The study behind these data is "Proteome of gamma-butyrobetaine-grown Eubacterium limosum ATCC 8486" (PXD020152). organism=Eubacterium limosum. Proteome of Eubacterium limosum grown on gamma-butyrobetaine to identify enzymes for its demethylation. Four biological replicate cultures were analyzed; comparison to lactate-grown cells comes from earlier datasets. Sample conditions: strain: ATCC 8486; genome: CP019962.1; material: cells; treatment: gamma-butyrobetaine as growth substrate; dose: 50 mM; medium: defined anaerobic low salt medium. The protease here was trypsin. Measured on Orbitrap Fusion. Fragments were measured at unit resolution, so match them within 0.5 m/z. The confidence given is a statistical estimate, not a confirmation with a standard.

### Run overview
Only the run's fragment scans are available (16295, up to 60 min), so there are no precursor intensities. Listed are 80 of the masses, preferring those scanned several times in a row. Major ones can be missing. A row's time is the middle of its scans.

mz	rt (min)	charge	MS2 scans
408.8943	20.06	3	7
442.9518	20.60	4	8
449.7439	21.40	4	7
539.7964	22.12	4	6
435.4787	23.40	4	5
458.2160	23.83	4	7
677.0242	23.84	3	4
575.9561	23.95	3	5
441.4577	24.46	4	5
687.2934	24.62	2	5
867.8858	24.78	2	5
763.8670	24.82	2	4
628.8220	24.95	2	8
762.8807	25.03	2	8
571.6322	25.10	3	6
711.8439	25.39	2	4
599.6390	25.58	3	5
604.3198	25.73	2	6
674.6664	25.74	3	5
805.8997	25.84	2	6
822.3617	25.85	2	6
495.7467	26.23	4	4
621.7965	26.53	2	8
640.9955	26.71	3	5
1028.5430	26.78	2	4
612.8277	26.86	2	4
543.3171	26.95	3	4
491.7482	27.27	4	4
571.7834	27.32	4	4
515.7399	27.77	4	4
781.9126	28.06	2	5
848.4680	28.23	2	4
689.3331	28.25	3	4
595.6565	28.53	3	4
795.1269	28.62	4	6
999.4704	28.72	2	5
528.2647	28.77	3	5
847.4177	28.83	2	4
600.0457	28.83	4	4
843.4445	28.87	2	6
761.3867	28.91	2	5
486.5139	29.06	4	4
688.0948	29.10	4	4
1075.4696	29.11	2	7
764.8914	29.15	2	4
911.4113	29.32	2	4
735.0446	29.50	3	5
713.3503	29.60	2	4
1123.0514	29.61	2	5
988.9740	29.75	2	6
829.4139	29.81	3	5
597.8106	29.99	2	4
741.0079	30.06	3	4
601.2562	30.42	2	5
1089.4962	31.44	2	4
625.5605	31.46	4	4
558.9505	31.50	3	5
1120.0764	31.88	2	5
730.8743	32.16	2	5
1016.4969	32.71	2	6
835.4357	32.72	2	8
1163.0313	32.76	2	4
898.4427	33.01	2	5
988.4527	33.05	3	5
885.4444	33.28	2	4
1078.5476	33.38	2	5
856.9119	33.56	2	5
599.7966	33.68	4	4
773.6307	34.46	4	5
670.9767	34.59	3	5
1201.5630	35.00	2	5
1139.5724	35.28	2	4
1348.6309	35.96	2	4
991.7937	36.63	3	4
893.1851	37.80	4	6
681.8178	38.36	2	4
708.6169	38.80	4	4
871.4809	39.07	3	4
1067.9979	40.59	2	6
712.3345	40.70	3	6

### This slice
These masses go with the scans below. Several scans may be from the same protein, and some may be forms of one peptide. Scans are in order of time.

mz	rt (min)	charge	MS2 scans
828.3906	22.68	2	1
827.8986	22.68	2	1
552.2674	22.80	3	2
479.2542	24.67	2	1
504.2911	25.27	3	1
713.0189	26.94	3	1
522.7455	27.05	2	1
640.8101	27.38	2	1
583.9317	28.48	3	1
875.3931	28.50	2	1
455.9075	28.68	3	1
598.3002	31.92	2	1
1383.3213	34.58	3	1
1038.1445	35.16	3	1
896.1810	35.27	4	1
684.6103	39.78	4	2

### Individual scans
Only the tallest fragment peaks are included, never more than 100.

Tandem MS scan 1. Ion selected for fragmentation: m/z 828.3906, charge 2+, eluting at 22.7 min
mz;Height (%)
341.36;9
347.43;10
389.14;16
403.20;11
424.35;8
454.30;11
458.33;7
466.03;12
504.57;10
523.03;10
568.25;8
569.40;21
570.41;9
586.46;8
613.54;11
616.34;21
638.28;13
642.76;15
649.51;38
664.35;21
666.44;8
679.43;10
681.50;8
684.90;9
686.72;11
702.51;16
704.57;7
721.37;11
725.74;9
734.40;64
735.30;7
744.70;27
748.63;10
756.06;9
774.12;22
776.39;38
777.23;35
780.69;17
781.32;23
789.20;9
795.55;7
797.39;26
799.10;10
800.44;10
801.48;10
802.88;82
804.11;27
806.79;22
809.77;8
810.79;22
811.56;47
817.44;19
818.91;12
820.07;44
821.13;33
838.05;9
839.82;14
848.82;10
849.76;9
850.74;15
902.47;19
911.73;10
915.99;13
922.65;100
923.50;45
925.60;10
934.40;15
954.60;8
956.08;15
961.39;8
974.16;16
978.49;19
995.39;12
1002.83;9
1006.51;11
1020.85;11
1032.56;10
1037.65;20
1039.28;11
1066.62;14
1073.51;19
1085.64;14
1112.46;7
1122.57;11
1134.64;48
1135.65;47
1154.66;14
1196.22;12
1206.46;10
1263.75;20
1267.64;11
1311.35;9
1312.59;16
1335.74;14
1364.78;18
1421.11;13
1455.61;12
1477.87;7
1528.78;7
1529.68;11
Peaks accounted for: 681.50: y6, 922.65: y9, 1037.65: y10, 1134.64: y11, 568.25: y11++, 1263.75: y12, 1364.78: y13, 734.40: b6, 1032.56: b10, 735.30: b6 13C, 923.50: y9 13C
Suggested sequence: KYTEPDAAVGC(+57.02)GPYK - 99%

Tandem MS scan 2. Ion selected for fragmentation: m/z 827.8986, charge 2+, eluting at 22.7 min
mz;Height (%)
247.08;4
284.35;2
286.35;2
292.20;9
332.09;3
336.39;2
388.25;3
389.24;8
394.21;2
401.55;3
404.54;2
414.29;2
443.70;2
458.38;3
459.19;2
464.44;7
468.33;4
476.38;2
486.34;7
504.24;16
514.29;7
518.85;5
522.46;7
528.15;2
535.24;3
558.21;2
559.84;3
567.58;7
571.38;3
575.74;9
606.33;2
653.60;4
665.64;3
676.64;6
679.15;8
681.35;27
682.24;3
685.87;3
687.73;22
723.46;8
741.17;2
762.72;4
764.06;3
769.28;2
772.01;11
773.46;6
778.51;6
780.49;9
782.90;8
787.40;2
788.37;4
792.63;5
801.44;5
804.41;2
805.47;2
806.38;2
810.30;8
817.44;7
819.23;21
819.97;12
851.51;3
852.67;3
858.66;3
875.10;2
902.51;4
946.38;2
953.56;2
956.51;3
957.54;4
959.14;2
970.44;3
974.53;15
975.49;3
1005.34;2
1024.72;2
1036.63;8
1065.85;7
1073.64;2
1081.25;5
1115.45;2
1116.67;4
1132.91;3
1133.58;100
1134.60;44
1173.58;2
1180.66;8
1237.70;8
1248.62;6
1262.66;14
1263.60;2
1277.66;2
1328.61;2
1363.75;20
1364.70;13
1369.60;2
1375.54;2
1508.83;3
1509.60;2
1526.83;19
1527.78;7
Peaks accounted for: 464.44: y4, 681.35: y6, 780.49: y7, 851.51: y8, 1036.63: y10, 518.85: y10++, 1133.58: y11, 1262.66: y12, 1363.75: y13, 1526.83: y14, 764.06: y14++, 292.20: b2, 522.46: b4, 974.53: b9, 1248.62: b12, 389.24: y3-H2O, 606.33: y5-H2O, 1116.67: y11-NH3, 504.24: b4-H2O, 787.40: b7-NH3, 956.51: b9-H2O, 957.54: b9-NH3, 1173.58: b11-H2O, 1328.61: b13-NH3, 819.23: prec-H2O++, 682.24: y6 13C, 975.49: b9 13C, 1134.60: y11 13C, 1263.60: y12 13C, 1364.70: y13 13C, 1527.78: y14 13C
Suggested sequence: KYTEPNAAVGC(+57.02)GPYK - 99%

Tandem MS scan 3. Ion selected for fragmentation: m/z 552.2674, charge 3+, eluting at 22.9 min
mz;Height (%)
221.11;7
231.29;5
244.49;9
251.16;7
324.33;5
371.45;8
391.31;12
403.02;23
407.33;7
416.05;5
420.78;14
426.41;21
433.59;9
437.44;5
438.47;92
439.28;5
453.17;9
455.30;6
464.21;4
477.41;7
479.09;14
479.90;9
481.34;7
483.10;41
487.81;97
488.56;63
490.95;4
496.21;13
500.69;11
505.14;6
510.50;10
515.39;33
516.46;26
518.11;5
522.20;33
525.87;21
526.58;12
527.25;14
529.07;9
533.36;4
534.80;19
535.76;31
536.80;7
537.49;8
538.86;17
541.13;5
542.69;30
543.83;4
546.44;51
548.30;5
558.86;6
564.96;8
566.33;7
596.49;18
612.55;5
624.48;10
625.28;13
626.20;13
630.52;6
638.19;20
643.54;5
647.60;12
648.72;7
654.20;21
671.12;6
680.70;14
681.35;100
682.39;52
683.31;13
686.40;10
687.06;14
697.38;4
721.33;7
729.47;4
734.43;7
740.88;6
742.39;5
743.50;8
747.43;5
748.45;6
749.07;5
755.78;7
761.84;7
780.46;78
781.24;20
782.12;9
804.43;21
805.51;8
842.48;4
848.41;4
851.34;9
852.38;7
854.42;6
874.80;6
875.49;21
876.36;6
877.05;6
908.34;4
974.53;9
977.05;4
Same neutral mass as scan 2, in a different charge state and at about the same time. The peaks in common include scan 2's b4, b9, y4, y6 and y7.
Peaks accounted for: 407.33: y3, 464.21: y4, 681.35: y6, 780.46: y7, 426.41: y8++, 522.20: b4, 804.43: b7, 403.02: b7++, 875.49: b8, 438.47: b8++, 974.53: b9, 487.81: b9++, 596.49: b11++, 625.28: b12++, 546.44: prec-H2O+++, 805.51: b7 13C, 876.36: b8 13C
Suggested sequence: KYTEPNAAVGC(+57.02)GPYK - 99%

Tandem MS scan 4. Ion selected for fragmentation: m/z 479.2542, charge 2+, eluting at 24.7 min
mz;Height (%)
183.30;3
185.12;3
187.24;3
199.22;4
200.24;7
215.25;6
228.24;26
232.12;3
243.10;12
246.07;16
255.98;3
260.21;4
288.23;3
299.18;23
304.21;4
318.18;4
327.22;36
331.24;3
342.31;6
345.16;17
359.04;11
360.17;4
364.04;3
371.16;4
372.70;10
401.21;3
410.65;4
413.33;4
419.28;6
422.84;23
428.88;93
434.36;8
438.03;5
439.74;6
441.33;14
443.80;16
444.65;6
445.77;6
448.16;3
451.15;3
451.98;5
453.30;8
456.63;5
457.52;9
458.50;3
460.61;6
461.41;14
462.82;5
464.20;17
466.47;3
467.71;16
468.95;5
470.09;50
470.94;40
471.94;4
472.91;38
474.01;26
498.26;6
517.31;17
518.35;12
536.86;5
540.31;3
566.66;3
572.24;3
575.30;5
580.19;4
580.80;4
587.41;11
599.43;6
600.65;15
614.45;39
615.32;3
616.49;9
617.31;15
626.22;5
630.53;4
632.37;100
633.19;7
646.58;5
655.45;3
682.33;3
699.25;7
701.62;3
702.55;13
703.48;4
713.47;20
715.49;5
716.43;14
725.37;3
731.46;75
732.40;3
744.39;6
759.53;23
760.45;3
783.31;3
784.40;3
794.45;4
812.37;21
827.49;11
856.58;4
Peaks accounted for: 288.23: y2, 359.04: y3, 587.41: y5, 702.55: y6, 759.53: y7, 428.88: y8++, 199.22: b2, 371.16: b4, 783.31: b8, 228.24: a3, 470.09: prec-H2O++, 703.48: y6 13C, 760.45: y7 13C
Suggested sequence: TPGDIDALR - 99%

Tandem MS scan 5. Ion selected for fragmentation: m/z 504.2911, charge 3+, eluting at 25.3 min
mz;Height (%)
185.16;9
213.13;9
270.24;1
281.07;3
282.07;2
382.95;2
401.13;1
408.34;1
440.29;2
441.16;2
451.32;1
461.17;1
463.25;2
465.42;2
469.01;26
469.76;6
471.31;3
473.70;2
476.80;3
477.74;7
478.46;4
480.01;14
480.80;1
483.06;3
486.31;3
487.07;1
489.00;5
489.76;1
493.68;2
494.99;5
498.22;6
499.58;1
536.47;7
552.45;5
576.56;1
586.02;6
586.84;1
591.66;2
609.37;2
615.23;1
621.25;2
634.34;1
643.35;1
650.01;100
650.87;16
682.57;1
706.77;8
Peaks accounted for: 536.47: y10++, 586.02: y11++, 621.25: y12++, 650.01: y13++, 706.77: y14++, 213.13: b2, 185.16: a2
Suggested sequence: VLGAVGITGKPDEVR - 99%

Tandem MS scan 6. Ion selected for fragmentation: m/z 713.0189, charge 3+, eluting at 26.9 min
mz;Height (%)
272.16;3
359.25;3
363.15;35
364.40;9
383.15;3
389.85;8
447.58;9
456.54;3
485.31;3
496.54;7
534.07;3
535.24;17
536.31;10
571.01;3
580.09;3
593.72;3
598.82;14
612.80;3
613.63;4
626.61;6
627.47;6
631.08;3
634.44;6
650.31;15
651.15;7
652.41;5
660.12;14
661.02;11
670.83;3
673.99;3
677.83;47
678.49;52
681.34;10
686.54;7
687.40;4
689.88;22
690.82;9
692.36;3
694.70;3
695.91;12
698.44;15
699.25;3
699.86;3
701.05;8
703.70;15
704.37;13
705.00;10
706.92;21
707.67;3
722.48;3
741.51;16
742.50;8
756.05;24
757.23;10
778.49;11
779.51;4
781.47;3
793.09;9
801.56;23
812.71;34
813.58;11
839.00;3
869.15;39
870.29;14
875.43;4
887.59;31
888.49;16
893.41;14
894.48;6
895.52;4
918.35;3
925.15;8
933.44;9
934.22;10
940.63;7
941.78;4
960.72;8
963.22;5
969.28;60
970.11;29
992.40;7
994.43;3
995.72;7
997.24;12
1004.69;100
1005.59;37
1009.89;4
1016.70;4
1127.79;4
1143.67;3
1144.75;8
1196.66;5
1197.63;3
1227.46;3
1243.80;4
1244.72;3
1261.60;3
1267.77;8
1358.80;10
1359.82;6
Peaks accounted for: 363.15: y3, 535.24: y5, 650.31: y6, 778.49: y7, 893.41: y8, 992.40: y9, 1196.66: y11, 598.82: y11++, 634.44: y12++, 698.44: y13++, 756.05: y14++, 812.71: y15++, 869.15: y16++, 933.44: y17++, 969.28: y18++, 1004.69: y19++, 741.51: b7, 940.63: b9, 1144.75: b11, 1243.80: b12, 1358.80: b13, 801.56: b15++, 887.59: b17++, 875.43: y8-H2O, 706.92: prec-H2O+++, 651.15: y6 13C, 742.50: b7 13C, 779.51: y7 13C, 894.48: y8 13C, 941.78: b9 13C, 1197.63: y11 13C, 1244.72: b12 13C, 1359.82: b13 13C
Suggested sequence: KAAELLDQAGFVDKDGDGMR selected as M+1 - 99%

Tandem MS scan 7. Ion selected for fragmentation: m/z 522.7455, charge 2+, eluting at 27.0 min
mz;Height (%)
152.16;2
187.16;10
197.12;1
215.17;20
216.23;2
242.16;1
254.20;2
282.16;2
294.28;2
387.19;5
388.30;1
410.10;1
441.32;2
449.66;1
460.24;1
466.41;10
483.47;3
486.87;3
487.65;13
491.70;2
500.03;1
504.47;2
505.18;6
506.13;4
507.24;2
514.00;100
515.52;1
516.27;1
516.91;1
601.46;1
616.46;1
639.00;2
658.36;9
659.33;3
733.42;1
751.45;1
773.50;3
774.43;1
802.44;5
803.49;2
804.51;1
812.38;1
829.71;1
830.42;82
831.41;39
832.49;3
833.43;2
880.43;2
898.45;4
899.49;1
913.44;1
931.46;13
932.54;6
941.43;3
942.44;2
Peaks accounted for: 294.28: y2, 658.36: y5, 773.50: y6, 830.42: y7, 931.46: y8, 466.41: y8++, 215.17: b2, 898.45: b8, 880.43: b8-H2O, 187.16: a2, 514.00: prec-H2O++, 659.33: y5 13C, 774.43: y6 13C, 831.41: y7 13C, 899.49: b8 13C, 932.54: y8 13C
Suggested sequence: LTGDGC(+57.02)FFK - 99%

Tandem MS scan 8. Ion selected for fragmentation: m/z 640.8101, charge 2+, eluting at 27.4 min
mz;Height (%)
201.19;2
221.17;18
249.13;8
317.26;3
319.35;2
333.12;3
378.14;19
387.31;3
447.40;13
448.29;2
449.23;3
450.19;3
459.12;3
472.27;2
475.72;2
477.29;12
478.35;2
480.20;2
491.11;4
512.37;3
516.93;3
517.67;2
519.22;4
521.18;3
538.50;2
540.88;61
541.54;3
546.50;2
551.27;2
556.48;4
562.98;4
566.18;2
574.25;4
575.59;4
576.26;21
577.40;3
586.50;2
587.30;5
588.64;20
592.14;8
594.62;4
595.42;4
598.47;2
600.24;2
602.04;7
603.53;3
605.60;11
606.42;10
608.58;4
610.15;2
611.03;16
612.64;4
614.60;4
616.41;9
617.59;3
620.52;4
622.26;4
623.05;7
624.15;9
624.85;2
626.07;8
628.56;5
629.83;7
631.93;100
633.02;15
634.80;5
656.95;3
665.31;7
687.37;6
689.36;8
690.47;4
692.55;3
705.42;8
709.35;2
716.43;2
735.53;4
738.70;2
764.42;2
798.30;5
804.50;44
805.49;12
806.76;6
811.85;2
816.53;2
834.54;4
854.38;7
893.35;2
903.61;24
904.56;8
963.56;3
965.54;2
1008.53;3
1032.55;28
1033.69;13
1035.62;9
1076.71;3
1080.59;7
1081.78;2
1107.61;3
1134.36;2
Peaks accounted for: 333.12: y3, 447.40: y4, 576.26: y5, 689.36: y6, 804.50: y7, 903.61: y8, 1032.55: y9, 249.13: b2, 378.14: b3, 477.29: b4, 705.42: b6, 834.54: b7, 1035.62: b9, 574.25: b5-H2O, 687.37: b6-H2O, 816.53: b7-H2O, 221.17: a2, 449.23: a4, 631.93: prec-H2O++, 448.29: y4 13C, 478.35: b4 13C, 577.40: y5 13C, 690.47: y6 13C, 805.49: y7 13C, 904.56: y8 13C, 1033.69: y9 13C
Suggested sequence: TFEVDIENSAR - 99%

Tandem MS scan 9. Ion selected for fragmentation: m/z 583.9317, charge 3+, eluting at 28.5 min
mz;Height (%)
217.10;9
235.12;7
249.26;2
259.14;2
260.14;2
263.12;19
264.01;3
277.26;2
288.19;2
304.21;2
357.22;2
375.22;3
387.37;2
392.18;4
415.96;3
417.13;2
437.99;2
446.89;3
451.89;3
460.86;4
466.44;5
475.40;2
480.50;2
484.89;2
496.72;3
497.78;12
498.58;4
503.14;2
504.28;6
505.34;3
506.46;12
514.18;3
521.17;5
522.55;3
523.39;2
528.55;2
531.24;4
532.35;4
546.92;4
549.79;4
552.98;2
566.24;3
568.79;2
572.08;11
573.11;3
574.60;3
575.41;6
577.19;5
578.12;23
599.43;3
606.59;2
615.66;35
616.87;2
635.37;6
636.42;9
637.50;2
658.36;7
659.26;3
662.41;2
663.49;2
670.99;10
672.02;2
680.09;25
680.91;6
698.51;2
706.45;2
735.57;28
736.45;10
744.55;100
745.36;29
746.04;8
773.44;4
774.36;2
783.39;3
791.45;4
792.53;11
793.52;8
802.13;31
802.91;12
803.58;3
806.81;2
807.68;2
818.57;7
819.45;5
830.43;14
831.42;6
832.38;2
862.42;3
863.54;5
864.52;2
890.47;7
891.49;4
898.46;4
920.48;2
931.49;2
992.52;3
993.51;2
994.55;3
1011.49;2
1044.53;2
Compared with scan 7, the neutral mass is about 705.30 Da heavier. Recurring here: that scan's y5, y6, y7 and y8.
Peaks accounted for: 658.36: y5, 773.44: y6, 830.43: y7, 931.49: y8, 615.66: y11++, 680.09: y12++, 744.55: y13++, 802.13: y14++, 263.12: b2, 392.18: b3, 521.17: b4, 706.45: b6, 670.99: y12-H2O++, 735.57: y13-H2O++, 235.12: a2, 659.26: y5 13C, 774.36: y6 13C, 831.42: y7 13C
Suggested sequence: FDEEGKLTGDGC(+57.02)FFK - 99%

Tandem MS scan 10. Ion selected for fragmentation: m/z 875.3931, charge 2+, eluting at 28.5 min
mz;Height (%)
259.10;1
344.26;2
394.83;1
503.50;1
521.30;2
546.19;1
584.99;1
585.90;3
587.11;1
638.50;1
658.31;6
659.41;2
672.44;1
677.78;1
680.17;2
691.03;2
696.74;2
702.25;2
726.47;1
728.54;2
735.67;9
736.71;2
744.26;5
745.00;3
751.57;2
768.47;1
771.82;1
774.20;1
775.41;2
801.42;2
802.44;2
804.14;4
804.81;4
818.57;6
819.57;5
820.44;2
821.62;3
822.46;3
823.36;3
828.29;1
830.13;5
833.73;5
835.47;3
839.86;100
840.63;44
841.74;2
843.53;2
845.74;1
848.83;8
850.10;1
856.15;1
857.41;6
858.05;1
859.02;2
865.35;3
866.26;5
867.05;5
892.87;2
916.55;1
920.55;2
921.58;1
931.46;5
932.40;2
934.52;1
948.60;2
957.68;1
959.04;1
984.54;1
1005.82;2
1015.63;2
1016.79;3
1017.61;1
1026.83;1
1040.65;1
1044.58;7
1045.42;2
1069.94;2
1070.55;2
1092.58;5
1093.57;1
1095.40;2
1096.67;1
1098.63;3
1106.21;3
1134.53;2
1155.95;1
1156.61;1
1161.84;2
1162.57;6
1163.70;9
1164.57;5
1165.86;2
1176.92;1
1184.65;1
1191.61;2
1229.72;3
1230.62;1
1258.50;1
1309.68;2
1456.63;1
Peaks accounted for: 658.31: y5, 931.46: y8, 1044.58: y9, 1229.72: y11, 1092.58: b10, 1309.68: b12, 735.67: y13-H2O++, 801.42: b7-H2O, 659.41: y5 13C, 932.40: y8 13C, 1045.42: y9 13C, 1093.57: b10 13C, 1230.62: y11 13C
Suggested sequence: FDEEGKLTGDGC(+57.02)FFK - 99%

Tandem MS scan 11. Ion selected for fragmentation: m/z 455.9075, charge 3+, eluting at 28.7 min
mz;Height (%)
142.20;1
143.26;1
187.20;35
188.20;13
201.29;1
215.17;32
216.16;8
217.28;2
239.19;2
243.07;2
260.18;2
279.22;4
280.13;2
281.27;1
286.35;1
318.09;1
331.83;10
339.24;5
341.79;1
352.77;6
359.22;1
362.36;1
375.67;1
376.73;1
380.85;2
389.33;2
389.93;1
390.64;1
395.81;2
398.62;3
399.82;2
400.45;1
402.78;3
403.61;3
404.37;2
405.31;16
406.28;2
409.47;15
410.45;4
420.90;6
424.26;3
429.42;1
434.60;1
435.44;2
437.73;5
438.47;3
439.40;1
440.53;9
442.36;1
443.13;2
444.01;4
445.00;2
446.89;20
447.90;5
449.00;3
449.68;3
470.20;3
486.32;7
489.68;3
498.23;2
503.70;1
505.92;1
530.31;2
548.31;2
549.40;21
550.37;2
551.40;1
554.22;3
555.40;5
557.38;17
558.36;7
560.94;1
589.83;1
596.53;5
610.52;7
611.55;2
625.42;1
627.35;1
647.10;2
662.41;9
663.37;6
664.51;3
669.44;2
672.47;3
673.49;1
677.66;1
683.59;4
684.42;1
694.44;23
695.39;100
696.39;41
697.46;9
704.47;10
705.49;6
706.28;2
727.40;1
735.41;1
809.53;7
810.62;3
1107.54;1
Peaks accounted for: 260.18: y2, 549.40: y4, 662.41: y5, 331.83: y5++, 809.53: y6, 405.31: y6++, 440.53: y7++, 187.20: b3++, 486.32: b4, 557.38: b5, 279.22: b5++, 704.47: b6, 352.77: b6++, 409.47: b7++, 550.37: y4 13C, 558.36: b5 13C, 810.62: y6 13C
Suggested sequence: KEDIAFIC(+57.02)EIK - 99%

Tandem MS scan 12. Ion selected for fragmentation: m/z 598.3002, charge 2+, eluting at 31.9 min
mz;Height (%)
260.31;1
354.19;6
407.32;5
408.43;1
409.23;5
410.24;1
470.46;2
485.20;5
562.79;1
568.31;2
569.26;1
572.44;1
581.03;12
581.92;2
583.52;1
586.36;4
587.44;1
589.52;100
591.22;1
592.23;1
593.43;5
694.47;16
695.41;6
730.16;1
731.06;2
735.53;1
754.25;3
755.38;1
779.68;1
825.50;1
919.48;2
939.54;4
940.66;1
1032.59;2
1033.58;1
Peaks accounted for: 407.32: y3, 593.43: y4, 694.47: y5, 939.54: y7, 354.19: b3-NH3, 485.20: b4-NH3, 586.36: b5-NH3, 919.48: b7-NH3, 1032.59: b8-NH3, 589.52: prec-H2O++, 408.43: y3 13C, 587.44: b5-NH3 13C, 695.41: y5 13C, 940.66: y7 13C, 1033.58: b8-NH3 13C
Suggested sequence: QQNMTWFLK - 99%

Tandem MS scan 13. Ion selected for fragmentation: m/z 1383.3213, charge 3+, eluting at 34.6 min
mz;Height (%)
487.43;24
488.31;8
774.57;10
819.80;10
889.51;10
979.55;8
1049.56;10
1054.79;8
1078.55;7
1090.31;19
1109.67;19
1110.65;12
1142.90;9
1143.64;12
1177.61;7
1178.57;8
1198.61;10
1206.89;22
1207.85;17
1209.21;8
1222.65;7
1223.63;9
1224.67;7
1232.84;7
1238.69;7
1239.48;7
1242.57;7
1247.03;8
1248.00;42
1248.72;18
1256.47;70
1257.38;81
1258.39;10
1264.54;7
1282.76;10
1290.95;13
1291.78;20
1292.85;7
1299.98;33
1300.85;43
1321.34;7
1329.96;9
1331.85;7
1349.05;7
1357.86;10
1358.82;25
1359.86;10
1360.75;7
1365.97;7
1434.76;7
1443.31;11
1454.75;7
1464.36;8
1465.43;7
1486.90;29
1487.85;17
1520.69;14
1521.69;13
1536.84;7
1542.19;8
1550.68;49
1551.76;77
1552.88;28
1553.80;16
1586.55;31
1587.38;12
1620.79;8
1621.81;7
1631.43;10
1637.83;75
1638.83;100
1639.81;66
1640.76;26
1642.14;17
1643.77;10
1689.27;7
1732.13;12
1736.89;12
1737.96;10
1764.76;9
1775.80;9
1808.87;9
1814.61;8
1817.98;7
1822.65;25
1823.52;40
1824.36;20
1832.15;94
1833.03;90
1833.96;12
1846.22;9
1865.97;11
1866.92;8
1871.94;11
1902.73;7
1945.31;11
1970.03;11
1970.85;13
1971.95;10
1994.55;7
Peaks accounted for: 487.43: y4, 774.57: y7, 889.51: y8, 1109.67: y10, 1222.65: y11, 1637.83: y15, 819.80: y15++, 1736.89: y16, 1054.79: y20++, 1090.31: y21++, 1300.85: y25++, 1357.86: y27++, 1902.73: y37++, 1994.55: y39++, 1049.56: b9, 1177.61: b10, 1264.54: b11, 1434.76: b13, 1970.03: b19, 1142.90: b22++, 1206.89: b24++, 1256.47: b25++, 1299.98: b26++, 1620.79: y15-NH3, 1290.95: b26-H2O++, 1454.75: b29-H2O++, 1822.65: b36-H2O++, 1520.69: b30++ or a15, 1550.68: y14 or y31++, 488.31: y4 13C, 1110.65: y10 13C, 1621.81: y15-NH3 13C, 1737.96: y16 13C, 1970.85: b19 13C
Suggested sequence: C(+57.02)ALDYELLAQSIGGGHGQVANEGAVSPAC(+57.02)LGYDSSLPENK - 90%

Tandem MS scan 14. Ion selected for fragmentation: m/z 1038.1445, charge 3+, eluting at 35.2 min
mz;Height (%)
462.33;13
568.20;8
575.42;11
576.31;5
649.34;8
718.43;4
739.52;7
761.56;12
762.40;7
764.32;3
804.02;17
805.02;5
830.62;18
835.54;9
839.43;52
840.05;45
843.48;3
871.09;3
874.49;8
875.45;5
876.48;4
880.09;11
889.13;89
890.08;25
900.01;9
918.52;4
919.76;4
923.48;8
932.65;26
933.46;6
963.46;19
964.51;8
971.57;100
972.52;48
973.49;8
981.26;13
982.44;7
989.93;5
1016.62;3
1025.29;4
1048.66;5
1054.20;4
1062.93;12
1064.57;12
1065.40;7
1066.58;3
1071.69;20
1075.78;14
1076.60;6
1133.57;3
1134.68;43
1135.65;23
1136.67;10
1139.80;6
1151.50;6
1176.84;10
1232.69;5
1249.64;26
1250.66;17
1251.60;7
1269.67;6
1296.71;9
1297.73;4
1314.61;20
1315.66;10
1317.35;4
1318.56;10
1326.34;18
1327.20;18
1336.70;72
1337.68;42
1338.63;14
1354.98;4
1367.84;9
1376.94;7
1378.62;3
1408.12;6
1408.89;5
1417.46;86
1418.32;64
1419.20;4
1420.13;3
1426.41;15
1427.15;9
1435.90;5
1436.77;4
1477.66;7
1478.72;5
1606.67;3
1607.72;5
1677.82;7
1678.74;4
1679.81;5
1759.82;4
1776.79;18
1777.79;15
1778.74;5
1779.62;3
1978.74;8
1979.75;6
Peaks accounted for: 462.33: y4, 575.42: y5, 761.56: y7, 874.49: y8, 971.57: y9, 1134.68: y10, 1249.64: y11, 1336.70: y12, 1435.90: y13, 718.43: y13++, 900.01: y16++, 1075.78: y19++, 1139.80: y20++, 649.34: b6, 764.32: b7, 963.46: b9, 1064.57: b10, 1151.50: b11, 1314.61: b12, 1477.66: b13, 1606.67: b14, 804.02: b14++, 1677.82: b15, 839.43: b15++, 1776.79: b16, 889.13: b16++, 932.65: b17++, 1978.74: b18, 989.93: b18++, 1071.69: b19++, 1176.84: b21++, 1269.67: b23++, 1326.34: b24++, 1426.41: b26++, 1133.57: b11-H2O, 830.62: b15-H2O++, 880.09: b16-H2O++, 923.48: b17-H2O++, 1367.84: b25-H2O++, 1417.46: b26-H2O++, 1062.93: b19-H2O++ or b19-NH3++, 576.31: y5 13C, 762.40: y7 13C, 875.45: y8 13C, 964.51: b9 13C, 972.52: y9 13C, 1065.40: b10 13C, 1135.65: y10 13C, 1250.66: y11 13C, 1315.66: b12 13C, 1337.68: y12 13C, 1436.77: y13 13C, 1478.72: b13 13C, 1678.74: b15 13C, 1777.79: b16 13C, 1979.75: b18 13C
Suggested sequence: FVSADEDAQTSYYEAVSDYPLGEITVDK - 99%

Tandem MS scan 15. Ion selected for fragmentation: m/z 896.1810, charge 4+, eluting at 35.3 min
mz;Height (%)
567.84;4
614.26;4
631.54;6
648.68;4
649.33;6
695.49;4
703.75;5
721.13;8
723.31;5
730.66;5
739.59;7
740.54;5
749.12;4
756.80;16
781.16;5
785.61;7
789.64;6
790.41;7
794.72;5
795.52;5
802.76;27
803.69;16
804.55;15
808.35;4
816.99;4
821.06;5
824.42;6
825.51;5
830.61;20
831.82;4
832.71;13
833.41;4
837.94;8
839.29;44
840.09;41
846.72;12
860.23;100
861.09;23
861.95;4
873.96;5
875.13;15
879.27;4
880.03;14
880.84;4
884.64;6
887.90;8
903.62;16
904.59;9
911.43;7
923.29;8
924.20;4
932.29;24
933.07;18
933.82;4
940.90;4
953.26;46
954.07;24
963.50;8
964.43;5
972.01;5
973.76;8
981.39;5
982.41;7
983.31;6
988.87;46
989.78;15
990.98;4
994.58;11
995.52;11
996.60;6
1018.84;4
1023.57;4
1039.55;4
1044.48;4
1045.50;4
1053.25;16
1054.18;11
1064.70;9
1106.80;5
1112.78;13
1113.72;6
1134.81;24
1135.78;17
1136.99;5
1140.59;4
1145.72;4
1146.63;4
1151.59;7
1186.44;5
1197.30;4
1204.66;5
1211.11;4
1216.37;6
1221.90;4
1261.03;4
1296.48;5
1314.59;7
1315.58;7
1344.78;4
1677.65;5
Compared with scan 14, this peptide measures about 469.28 Da heavier. Recurring here: that scan's b6, b9, b10, b11, b12, b15, b15++ and b17++. Shifted by that mass, divided by the ion's charge: scan 14's y13++ to 953.26 (y17++ here), y16++ to 1134.81 (y20++ here).
Peaks accounted for: 830.61: y7, 721.13: y13++, 802.76: y14++, 860.23: y15++, 903.62: y16++, 953.26: y17++, 988.87: y18++, 1053.25: y19++, 1134.81: y20++, 756.80: y20+++, 1112.78: y30+++, 649.33: b6, 963.50: b9, 1064.70: b10, 1151.59: b11, 1314.59: b12, 1677.65: b15, 839.29: b15++, 932.29: b17++, 880.03: b16-H2O++, 964.43: b9 13C, 1315.58: b12 13C
Suggested sequence: FVSADEDAQTSYYEAVSDYPLGEITVDKVELK - 99%

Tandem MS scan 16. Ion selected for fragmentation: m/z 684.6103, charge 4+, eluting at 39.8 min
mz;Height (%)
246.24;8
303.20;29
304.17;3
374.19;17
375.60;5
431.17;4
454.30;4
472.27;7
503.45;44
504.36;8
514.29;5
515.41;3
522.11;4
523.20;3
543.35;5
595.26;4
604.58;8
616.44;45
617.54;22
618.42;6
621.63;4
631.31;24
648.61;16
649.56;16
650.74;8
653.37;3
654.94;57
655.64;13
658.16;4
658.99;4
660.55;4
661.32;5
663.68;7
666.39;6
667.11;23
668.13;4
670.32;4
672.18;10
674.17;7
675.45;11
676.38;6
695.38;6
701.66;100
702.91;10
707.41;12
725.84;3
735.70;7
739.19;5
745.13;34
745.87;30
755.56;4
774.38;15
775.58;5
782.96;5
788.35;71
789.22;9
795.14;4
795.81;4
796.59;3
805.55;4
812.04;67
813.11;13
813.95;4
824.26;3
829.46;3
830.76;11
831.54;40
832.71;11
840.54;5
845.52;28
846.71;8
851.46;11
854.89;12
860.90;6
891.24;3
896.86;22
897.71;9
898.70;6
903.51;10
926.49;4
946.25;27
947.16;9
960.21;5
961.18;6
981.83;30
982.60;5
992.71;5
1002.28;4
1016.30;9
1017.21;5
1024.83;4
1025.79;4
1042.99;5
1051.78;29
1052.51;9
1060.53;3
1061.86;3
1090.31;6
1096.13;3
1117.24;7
Peaks accounted for: 246.24: y2, 303.20: y3, 374.19: y4, 503.45: y5, 616.44: y6, 774.38: y8, 845.52: y9, 851.46: y26+++, 514.29: b5, 896.86: b18++, 946.25: b19++, 981.83: b20++, 1016.30: b21-H2O++, 1051.78: b22-H2O++, 504.36: y5 13C, 617.54: y6 13C, 846.71: y9 13C
Suggested sequence: IADTLGLTALVEAHDAAEVASALEAGAR - 99%

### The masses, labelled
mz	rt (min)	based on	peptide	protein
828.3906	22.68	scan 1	KYTEPDAAVGC(+57.02)GPYK	Solute-binding protein family 5 domain-containing protein (A0AAC9W509) (or a close relative)
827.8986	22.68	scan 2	KYTEPNAAVGC(+57.02)GPYK	Solute-binding protein family 5 domain-containing protein (A0AAC9W509)
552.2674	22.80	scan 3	KYTEPNAAVGC(+57.02)GPYK	Solute-binding protein family 5 domain-containing protein (A0AAC9W509)
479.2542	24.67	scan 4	TPGDIDALR	trpC
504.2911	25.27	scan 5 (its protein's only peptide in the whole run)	VLGAVGITGKPDEVR	Sugar diacid recognition domain-containing protein (A0ABT5UQ04) (rests on one peptide)
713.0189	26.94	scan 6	KAAELLDQAGFVDKDGDGMR selected as M+1	Solute-binding protein family 5 domain-containing protein (A0AAC9W509)
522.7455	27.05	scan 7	LTGDGC(+57.02)FFK	Solute-binding protein family 5 domain-containing protein (A0AAC9W509)
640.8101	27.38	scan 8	TFEVDIENSAR	trpC
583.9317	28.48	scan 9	FDEEGKLTGDGC(+57.02)FFK	Solute-binding protein family 5 domain-containing protein (A0AAC9W509)
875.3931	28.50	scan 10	FDEEGKLTGDGC(+57.02)FFK	Solute-binding protein family 5 domain-containing protein (A0AAC9W509)
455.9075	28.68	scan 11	KEDIAFIC(+57.02)EIK	trpC
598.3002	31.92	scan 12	QQNMTWFLK	Solute-binding protein family 5 domain-containing protein (A0AAC9W509)
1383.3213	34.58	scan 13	C(+57.02)ALDYELLAQSIGGGHGQVANEGAVSPAC(+57.02)LGYDSSLPENK	Solute-binding protein family 5 domain-containing protein (A0AAC9W509)
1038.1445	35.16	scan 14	FVSADEDAQTSYYEAVSDYPLGEITVDK	Solute-binding protein family 5 domain-containing protein (A0AAC9W509)
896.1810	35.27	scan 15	FVSADEDAQTSYYEAVSDYPLGEITVDKVELK	Solute-binding protein family 5 domain-containing protein (A0AAC9W509)
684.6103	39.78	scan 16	IADTLGLTALVEAHDAAEVASALEAGAR	trpC

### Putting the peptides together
- Scans 1, 2, 3, 6, 7, 9, 10, 12, 13, 14 and 15: 9 peptides of Solute-binding protein family 5 domain-containing protein (B2M23_01770, A0AAC9W509). These scans cover residues 75-89, 132-140, 188-234, 308-347 and 352-371 of its 545 residues. 1 of the peptides could also come from a close relative.
- Scans 4, 8, 11 and 16: 4 peptides of Indole-3-glycerol phosphate synthase (trpC, A0AAC9W412). These scans cover residues 47-57, 155-182, 193-203 and 222-230 of its 261 residues.